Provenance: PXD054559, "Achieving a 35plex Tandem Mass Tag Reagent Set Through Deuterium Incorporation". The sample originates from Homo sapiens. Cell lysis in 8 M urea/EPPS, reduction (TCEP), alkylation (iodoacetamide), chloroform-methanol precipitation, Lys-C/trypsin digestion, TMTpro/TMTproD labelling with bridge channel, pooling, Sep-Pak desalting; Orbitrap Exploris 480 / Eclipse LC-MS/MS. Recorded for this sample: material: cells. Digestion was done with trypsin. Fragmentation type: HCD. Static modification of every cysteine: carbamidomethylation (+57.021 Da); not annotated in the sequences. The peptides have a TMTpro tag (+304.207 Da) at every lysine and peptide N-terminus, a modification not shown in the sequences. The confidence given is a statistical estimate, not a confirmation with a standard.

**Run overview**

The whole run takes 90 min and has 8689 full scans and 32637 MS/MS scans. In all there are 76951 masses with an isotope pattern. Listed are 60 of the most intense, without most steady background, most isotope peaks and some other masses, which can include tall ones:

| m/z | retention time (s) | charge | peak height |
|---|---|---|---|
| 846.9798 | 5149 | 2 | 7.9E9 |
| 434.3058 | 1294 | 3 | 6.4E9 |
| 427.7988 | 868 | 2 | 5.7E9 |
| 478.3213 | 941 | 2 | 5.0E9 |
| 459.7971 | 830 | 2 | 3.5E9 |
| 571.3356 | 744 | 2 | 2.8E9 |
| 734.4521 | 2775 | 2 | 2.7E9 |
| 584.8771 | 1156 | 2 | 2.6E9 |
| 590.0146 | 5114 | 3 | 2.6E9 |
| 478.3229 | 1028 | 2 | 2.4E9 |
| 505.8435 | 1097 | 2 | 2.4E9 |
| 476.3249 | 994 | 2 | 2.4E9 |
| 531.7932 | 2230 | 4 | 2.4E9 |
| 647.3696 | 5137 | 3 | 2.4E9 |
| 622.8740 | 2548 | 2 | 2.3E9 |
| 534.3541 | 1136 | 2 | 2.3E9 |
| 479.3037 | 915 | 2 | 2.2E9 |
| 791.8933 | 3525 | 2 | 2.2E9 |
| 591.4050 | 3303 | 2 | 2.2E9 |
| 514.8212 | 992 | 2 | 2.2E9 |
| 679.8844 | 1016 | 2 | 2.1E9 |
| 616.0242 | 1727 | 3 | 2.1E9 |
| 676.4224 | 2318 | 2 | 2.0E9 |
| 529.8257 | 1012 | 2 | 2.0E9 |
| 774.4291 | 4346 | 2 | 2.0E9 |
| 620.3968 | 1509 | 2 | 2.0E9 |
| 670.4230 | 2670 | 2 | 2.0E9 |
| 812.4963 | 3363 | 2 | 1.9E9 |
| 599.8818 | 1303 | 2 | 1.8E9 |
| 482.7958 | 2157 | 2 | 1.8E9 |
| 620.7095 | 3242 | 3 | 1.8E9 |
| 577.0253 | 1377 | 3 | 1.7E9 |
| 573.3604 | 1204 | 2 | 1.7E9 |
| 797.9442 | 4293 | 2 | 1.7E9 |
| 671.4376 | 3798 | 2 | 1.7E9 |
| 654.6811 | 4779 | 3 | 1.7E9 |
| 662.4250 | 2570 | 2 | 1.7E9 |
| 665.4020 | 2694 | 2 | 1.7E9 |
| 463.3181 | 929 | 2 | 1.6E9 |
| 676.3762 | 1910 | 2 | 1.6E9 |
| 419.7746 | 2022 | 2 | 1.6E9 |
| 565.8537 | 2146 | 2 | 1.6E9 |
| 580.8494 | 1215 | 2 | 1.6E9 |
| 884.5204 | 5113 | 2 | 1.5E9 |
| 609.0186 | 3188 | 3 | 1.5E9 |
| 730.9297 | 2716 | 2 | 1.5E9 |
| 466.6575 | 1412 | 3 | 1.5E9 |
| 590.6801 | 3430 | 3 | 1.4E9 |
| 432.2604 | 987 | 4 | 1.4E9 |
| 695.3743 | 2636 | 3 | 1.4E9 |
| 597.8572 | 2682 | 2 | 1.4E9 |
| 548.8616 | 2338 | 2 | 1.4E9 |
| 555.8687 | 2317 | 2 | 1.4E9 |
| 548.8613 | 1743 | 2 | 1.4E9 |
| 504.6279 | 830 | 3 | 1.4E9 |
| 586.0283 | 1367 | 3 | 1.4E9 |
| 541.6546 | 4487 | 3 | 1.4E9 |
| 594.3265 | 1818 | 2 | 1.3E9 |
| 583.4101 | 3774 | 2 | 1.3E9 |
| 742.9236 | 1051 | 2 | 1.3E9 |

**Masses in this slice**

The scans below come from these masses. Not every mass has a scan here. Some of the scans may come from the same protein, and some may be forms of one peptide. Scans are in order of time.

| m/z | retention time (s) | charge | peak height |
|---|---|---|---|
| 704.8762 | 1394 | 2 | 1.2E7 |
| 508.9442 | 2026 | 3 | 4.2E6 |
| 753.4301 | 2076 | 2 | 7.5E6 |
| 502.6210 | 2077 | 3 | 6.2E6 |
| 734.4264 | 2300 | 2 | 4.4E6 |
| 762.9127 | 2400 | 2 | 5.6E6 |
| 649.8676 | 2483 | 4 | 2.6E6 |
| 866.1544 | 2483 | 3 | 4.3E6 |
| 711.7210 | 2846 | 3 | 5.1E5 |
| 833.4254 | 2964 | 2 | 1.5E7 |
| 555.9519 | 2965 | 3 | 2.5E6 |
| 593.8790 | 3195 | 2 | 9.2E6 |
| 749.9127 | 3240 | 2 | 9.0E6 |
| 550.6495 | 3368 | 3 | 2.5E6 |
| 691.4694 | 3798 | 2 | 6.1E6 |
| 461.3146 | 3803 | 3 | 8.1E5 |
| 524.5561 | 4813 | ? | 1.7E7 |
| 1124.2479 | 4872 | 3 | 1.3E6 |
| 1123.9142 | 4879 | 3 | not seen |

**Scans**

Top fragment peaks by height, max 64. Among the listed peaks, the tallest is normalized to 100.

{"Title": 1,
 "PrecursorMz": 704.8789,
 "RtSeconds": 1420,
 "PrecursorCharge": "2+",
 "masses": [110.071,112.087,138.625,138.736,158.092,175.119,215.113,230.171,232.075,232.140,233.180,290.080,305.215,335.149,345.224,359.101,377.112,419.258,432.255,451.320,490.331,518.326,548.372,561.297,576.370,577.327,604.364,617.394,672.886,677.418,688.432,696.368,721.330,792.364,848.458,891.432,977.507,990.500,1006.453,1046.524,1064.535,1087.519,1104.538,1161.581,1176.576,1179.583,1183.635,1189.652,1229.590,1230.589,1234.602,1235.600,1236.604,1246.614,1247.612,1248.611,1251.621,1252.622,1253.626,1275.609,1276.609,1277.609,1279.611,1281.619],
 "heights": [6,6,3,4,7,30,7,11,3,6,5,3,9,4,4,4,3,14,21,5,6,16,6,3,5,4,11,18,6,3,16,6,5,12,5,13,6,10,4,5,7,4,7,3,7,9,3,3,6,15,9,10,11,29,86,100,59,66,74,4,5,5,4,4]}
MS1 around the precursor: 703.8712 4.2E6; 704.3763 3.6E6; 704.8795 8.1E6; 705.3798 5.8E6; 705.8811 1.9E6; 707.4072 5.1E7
Peptide call: NVVACESIGR
Match confidence: 0.99
Also possible: none
Fragment assignments: y1 (175.119), y2 (232.140), y3 (345.224), y4 (432.255), y5 (561.297), y6 (721.330), y7 (792.364), y8 (891.432), y9 (990.500), b1 (419.258), b2 (518.326), b3 (617.394), b4 (688.432), b5 (848.458), b6 (977.507), b7 (1064.535), y1-NH3 (158.092), y2-NH3 (215.113), b7-H2O (1046.524), a2 (490.331), precursor-NH3²⁺ (696.368), internal CES-H2O (359.101), internal CES (377.112), imm R-NH3 (112.087), cleaved tag (305.215)

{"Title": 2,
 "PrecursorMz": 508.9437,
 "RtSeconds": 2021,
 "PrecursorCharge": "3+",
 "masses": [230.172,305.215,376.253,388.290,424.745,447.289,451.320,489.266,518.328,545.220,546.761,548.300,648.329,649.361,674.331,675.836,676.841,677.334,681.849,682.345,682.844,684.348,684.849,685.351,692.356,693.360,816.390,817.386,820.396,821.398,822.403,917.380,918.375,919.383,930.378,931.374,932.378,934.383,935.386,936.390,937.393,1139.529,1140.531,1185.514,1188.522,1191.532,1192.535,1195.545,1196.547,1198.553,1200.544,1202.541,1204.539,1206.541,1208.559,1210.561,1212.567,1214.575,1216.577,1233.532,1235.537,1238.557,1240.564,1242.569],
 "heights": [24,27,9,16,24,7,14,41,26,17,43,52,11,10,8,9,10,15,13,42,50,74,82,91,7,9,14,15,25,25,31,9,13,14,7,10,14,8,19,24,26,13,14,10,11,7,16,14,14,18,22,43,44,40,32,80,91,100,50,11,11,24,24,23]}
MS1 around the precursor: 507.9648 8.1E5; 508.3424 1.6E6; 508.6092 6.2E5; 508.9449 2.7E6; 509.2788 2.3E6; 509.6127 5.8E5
Peptide call: AGDEFVEK plus a sodium ion in place of a proton (+21.982 Da), site not determined
Match confidence: 0.25
Also possible: none
Fragment assignments: y1 (451.320), y4²⁺ (424.745), y5²⁺ (489.266), b1 (376.253), b3 (548.300), cleaved tag (305.215)

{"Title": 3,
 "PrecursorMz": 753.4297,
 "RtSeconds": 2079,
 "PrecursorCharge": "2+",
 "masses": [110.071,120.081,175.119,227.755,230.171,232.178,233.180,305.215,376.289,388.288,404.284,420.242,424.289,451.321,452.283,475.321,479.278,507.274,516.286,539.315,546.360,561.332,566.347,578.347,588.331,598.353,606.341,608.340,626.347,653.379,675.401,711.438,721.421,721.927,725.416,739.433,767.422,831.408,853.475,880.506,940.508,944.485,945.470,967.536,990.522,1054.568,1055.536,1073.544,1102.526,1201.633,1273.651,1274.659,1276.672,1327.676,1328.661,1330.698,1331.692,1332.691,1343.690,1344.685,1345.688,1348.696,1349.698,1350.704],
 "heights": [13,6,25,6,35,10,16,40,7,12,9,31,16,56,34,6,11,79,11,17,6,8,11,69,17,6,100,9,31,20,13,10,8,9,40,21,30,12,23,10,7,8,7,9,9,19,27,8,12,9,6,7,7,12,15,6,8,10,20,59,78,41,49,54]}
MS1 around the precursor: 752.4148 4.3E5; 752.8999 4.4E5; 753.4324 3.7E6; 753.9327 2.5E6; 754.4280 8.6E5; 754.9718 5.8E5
Peptide call: FSSINSDK
Match confidence: 0.99
Also possible: none
Fragment assignments: y1 (451.321), y2 (566.347), y3 (653.379), y4 (767.422), y5 (880.506), y6 (967.536), y7 (1054.568), b1 (452.283), b2 (539.315), b3 (626.347), b4 (739.433), b5 (853.475), b6 (940.508), b7 (1055.536), b3-H2O (608.340), b4-H2O (721.421), a1 (424.289), a3 (598.353), a4 (711.438), imm F (120.081), cleaved tag (305.215)

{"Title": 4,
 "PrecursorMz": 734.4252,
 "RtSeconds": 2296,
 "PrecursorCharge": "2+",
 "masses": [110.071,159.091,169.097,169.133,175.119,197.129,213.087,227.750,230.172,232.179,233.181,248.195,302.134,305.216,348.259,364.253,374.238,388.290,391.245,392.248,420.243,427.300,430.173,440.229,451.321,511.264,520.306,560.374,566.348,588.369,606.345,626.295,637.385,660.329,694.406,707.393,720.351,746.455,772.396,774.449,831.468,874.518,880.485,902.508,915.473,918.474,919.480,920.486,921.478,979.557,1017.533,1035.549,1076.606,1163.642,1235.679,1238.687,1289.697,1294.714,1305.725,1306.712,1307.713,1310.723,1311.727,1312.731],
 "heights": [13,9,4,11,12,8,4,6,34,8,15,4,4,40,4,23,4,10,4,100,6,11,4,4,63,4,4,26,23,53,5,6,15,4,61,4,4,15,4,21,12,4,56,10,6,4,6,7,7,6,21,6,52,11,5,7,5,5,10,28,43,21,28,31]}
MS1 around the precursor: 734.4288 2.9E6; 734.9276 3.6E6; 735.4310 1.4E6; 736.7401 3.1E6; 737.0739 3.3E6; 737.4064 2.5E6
Peptide call: SPVWGADK
Match confidence: 0.99
Also possible: none
Fragment assignments: y1 (451.321), y2 (566.348), y3 (637.385), y4 (694.406), y5 (880.485), y6 (979.557), y7 (1076.606), b1 (392.248), b3 (588.369), b4 (774.449), b5 (831.468), b6 (902.508), b7 (1017.533), a1 (364.253), a3 (560.374), a4 (746.455), a6 (874.518), internal PV-CO (169.133), internal PV (197.129), internal WGAD (430.173), internal PVWG (440.229), internal PVWGA (511.264), internal PVWGAD (626.295), imm W (159.091), cleaved tag (305.216)

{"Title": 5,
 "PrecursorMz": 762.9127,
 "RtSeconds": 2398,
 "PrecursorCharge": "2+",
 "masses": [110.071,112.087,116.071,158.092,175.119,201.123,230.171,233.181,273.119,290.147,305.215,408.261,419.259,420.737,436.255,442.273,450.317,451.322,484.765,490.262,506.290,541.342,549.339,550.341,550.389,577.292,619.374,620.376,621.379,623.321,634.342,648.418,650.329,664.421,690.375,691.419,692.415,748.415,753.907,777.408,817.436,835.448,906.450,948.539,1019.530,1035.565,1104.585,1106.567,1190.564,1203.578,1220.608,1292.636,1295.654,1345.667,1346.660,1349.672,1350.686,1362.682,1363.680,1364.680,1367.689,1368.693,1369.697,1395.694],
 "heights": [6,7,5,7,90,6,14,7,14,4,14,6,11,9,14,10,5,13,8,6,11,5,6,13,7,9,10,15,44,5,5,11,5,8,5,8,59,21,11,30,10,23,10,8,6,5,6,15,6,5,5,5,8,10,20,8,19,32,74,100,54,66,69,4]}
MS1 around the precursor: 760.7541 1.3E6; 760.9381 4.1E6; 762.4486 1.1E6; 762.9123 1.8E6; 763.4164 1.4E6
Peptide call: NSLESISSIDR
Match confidence: 0.99
Also possible: none
Fragment assignments: y1 (175.119), y2 (290.147), y4 (490.262), y5 (577.292), y6 (690.375), y7 (777.408), y8 (906.450), y9 (1019.530), y10 (1106.567), b1 (419.259), b2 (506.290), b3 (619.374), b4 (748.415), b5 (835.448), b6 (948.539), b7 (1035.565), y1-NH3 (158.092), y2-NH3 (273.119), b5-H2O (817.436), b8-H2O (1104.585), precursor-H2O²⁺ (753.907), imm R-NH3 (112.087), cleaved tag (305.215)

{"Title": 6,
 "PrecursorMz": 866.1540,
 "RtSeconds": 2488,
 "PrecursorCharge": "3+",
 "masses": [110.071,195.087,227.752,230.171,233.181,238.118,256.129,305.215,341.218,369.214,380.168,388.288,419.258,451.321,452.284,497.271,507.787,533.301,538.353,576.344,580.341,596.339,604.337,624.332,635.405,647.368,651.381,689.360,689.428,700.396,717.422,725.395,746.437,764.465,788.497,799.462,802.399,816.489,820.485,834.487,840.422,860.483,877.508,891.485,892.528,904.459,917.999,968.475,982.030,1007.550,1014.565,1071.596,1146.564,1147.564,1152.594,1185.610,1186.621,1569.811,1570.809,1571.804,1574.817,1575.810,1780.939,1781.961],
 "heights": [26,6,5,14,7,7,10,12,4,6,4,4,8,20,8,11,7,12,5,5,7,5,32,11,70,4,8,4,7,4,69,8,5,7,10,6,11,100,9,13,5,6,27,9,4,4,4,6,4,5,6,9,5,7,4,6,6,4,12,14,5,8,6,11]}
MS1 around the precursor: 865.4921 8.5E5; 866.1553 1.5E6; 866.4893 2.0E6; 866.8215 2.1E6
Peptide call: NNALVPGTIQVNGHGGQPSK
Match confidence: 0.99
Also possible: none
Fragment assignments: y1 (451.321), y2 (538.353), y3 (635.405), y5 (820.485), y6 (877.508), y7 (1014.565), y7²⁺ (507.787), b1 (419.258), b2 (533.301), b3 (604.337), b4 (717.422), b5 (816.489), b14²⁺ (860.483), y4-NH3 (746.437), b4-NH3 (700.396), b5-NH3 (799.462), a3 (576.344), a4 (689.428), a5 (788.497), internal GH (195.087), internal PGT-H2O (238.118), internal PGT (256.129), internal IQV (341.218), internal PGTI (369.214), internal HGGQ (380.168), internal PGTIQ (497.271), internal PGTIQV (596.339), imm H (110.071), cleaved tag (305.215)

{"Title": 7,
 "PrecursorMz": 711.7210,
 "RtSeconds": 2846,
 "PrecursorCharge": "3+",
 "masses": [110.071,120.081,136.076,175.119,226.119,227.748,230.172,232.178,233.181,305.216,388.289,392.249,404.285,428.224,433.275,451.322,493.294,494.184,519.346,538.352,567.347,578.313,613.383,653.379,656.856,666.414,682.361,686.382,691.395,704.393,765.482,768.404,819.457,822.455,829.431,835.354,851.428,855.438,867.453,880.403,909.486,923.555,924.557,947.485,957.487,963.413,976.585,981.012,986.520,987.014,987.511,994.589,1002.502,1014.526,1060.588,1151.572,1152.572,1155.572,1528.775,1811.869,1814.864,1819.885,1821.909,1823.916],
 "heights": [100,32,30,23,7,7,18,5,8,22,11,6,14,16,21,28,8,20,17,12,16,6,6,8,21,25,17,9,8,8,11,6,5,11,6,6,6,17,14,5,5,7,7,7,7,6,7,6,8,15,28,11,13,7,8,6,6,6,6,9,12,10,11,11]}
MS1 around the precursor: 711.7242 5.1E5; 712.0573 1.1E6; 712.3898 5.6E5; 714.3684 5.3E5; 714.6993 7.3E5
Peptide call: VYVVGTAHFSDDSK
Match confidence: 0.99
Also possible: none
Fragment assignments: y1 (451.322), y2 (538.352), y3 (653.379), y4 (768.404), y5 (855.438), y5²⁺ (428.224), y6 (1002.502), b1 (404.285), b2 (567.347), b3 (666.414), b4 (765.482), b6 (923.555), b7 (994.589), b7-H2O (976.585), imm H (110.071), imm F (120.081), imm Y (136.076), cleaved tag (305.216), b6 isotope (924.557)

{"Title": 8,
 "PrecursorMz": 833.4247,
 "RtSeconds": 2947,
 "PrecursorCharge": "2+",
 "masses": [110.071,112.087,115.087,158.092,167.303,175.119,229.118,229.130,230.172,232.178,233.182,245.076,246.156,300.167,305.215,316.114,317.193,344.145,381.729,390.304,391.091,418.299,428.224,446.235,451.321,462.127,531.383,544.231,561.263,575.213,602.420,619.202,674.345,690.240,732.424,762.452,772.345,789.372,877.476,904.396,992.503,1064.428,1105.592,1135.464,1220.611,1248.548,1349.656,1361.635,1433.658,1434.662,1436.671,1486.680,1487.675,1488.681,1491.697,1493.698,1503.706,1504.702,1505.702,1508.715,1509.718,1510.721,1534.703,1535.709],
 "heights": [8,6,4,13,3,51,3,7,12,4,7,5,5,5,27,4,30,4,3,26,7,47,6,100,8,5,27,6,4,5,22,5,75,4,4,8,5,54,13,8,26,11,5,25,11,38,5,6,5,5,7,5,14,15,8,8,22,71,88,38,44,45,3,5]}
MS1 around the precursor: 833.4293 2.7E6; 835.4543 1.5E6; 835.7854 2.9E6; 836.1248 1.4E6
Peptide call: ILACDDLDEAAR
Match confidence: 0.99
Also possible: none
Fragment assignments: y1 (175.119), y2 (246.156), y3 (317.193), y4 (446.235), y5 (561.263), y6 (674.345), y7 (789.372), y8 (904.396), y9 (1064.428), y10 (1135.464), y11 (1248.548), b1 (418.299), b2 (531.383), b3 (602.420), b4 (762.452), b5 (877.476), b6 (992.503), b7 (1105.592), b8 (1220.611), b9 (1349.656), y1-NH3 (158.092), y2-NH3 (229.130), y3-NH3 (300.167), y4-H2O (428.224), y5-NH3 (544.231), y7-NH3 (772.345), a1 (390.304), internal DL (229.118), internal DE (245.076), internal DEA (316.114), internal DDL (344.145), internal CDD (391.091), internal ACDD (462.127), imm R-NH3 (112.087), cleaved tag (305.215)

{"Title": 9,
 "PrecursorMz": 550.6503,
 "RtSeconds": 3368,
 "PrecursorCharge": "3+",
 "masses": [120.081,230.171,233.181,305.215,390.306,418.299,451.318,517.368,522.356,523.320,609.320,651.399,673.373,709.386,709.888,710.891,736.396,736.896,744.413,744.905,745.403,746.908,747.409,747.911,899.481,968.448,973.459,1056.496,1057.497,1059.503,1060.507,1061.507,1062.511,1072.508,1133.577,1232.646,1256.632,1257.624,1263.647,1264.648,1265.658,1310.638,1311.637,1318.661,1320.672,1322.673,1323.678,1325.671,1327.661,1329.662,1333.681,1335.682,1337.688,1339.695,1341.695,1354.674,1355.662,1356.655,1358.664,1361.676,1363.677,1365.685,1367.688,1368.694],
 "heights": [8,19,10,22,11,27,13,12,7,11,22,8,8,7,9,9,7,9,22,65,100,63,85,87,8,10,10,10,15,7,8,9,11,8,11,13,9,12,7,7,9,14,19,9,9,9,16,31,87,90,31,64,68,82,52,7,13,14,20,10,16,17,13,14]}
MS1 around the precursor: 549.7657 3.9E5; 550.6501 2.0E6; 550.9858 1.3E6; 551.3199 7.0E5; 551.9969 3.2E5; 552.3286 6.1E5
Peptide call: IVFSPEEAK with a sodium ion in place of a proton (+21.982 Da) (unlocalised)
Match confidence: 0.40
Also possible: none
Fragment assignments: y1 (451.318), y2 (522.356), y3 (673.373), y5 (899.481), y7 (1133.577), y8 (1232.646), b1 (418.299), b2 (517.368), a1 (390.306), imm F (120.081), cleaved tag (305.215)

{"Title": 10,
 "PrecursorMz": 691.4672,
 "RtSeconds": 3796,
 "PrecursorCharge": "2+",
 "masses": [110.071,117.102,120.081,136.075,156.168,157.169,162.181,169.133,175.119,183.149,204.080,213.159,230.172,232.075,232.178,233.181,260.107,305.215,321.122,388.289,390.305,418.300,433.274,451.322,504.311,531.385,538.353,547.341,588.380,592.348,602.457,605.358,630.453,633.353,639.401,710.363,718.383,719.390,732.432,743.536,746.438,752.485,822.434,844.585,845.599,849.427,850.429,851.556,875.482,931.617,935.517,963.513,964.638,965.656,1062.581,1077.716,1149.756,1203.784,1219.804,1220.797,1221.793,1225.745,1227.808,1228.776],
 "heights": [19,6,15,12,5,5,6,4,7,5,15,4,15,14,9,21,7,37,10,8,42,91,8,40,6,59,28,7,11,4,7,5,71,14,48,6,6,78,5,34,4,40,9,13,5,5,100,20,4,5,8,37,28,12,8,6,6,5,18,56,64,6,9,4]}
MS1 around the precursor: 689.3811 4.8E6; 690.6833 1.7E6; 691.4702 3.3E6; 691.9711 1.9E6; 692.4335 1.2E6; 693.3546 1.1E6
Peptide call: ILVITSK
Match confidence: 0.99
Also possible: none
Fragment assignments: y1 (451.322), y2 (538.353), y3 (639.401), y4 (752.485), y5 (851.556), y6 (964.638), b1 (418.300), b2 (531.385), b3 (630.453), b4 (743.536), b5 (844.585), b6 (931.617), a1 (390.305), a3 (602.457), internal LV (213.159), cleaved tag (305.215)

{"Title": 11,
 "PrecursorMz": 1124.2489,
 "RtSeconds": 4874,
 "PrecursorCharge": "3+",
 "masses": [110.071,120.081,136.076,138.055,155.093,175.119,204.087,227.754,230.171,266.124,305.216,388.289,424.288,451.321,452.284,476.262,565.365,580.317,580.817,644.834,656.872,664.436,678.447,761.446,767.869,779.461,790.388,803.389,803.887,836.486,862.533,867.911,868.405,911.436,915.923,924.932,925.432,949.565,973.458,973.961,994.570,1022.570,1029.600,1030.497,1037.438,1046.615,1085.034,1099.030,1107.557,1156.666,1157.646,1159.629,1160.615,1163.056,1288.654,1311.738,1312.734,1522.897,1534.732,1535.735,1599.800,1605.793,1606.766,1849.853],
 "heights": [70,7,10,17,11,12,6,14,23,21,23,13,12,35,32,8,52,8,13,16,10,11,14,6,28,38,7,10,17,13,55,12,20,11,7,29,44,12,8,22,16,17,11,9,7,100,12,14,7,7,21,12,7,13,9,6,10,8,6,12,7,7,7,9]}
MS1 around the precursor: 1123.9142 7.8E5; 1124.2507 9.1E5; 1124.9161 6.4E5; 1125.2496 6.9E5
Peptide call: FIVDGWHEMDAEN(deam)PLHQPSPSLNK
Match confidence: 0.65
Also possible: FIVDGWHEMDAENPLHQPSPSLNK at M+1, probability 0.20
Fragment assignments (best match): y1 (451.321), y3 (678.447), y5 (862.533), y6 (949.565), y7 (1046.615), y9 (1311.738), y11²⁺ (761.446), b1 (452.284), b2 (565.365), b3 (664.436), b4 (779.461), b5 (836.486), b6 (1022.570), b7 (1159.629), b7²⁺ (580.317), b8 (1288.654), b8²⁺ (644.834), b10 (1534.732), b10²⁺ (767.869), b11 (1605.793), b11²⁺ (803.389), b12²⁺ (867.911), b13 (1849.853), b13²⁺ (925.432), b14²⁺ (973.961), b15²⁺ (1030.497), b16²⁺ (1099.030), b17²⁺ (1163.056), y7-NH3 (1029.600), y8-H2O (1156.666), y8-NH3 (1157.646), a1 (424.288), a6 (994.570), internal HQ (266.124), internal PLHQ (476.262), imm H (110.071), imm F (120.081), cleaved tag (305.216), b11²⁺ isotope (803.887), b12²⁺ isotope (868.405)

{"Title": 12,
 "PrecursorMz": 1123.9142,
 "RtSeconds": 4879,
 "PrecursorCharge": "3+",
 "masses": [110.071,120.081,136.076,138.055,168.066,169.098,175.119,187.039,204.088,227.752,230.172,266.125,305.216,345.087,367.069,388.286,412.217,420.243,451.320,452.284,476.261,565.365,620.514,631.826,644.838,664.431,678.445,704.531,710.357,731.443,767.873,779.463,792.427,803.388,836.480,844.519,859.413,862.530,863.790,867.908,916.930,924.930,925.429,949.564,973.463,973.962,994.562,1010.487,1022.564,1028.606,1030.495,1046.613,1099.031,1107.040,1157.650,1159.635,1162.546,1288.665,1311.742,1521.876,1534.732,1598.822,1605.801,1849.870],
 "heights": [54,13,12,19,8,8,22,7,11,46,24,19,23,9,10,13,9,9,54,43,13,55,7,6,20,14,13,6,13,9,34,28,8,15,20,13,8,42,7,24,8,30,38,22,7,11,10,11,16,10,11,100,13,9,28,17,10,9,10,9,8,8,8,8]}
Peptide call: FIVDGWHEMDAENPLHQPSPSLNK
Match confidence: 0.99
Also possible: none
Fragment assignments: y1 (451.320), y3 (678.445), y5 (862.530), y6 (949.564), y7 (1046.613), y9 (1311.742), y11 (1521.876), b1 (452.284), b2 (565.365), b3 (664.431), b4 (779.463), b5 (836.480), b6 (1022.564), b7 (1159.635), b8 (1288.665), b8²⁺ (644.838), b9²⁺ (710.357), b10 (1534.732), b10²⁺ (767.873), b11²⁺ (803.388), b12²⁺ (867.908), b13²⁺ (924.930), b14²⁺ (973.463), b17²⁺ (1162.546), y5-H2O (844.519), y7-H2O (1028.606), y8-NH3 (1157.650), a6 (994.562), internal HQ (266.125), internal PSLN (412.217), internal PLHQ (476.261), imm H (110.071), imm F (120.081), cleaved tag (305.216), b13²⁺ isotope (925.429), b14²⁺ isotope (973.962)

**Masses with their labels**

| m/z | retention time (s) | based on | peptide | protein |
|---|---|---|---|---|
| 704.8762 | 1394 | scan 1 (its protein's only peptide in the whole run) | NVVACESIGR | MRPL18 (rests on one peptide) |
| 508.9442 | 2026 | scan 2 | AGDEFVEK, carrying a sodium ion in place of a proton (+21.982 Da) at an undetermined site (only a guess) | HADH, if the peptide is right |
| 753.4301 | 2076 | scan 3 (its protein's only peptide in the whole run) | FSSINSDK | SYNRG (rests on one peptide) |
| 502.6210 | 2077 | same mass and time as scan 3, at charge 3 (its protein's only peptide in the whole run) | FSSINSDK | SYNRG (rests on one peptide) |
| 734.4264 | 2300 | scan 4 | SPVWGADK | MACROH2A1 |
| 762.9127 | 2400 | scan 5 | NSLESISSIDR | SCRIB |
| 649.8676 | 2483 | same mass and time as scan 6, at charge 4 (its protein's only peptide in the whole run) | NNALVPGTIQVNGHGGQPSK | PHIP (rests on one peptide) |
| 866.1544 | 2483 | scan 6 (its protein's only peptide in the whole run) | NNALVPGTIQVNGHGGQPSK | PHIP (rests on one peptide) |
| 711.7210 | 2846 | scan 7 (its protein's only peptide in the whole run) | VYVVGTAHFSDDSK | TRABD (rests on one peptide) |
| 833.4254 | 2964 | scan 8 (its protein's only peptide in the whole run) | ILACDDLDEAAR | SUCLA2 (rests on one peptide) |
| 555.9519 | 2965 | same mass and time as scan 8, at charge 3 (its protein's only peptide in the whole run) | ILACDDLDEAAR | SUCLA2 (rests on one peptide) |
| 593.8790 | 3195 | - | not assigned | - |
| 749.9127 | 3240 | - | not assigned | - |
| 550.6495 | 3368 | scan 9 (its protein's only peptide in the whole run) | IVFSPEEAK + a sodium ion in place of a proton (+21.982 Da) (site open) (only a guess) | SUCLA2, if the peptide is right (rests on one peptide) |
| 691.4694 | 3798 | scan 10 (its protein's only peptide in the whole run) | ILVITSK | DNAJA4 (rests on one peptide) |
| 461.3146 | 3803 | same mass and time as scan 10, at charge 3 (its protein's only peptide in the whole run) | ILVITSK | DNAJA4 (rests on one peptide) |
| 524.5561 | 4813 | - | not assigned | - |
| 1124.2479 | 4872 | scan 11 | FIVDGWHEMDAEN(deam)PLHQPSPSLNK (uncertain) | HADH |
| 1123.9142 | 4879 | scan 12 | FIVDGWHEMDAENPLHQPSPSLNK | HADH |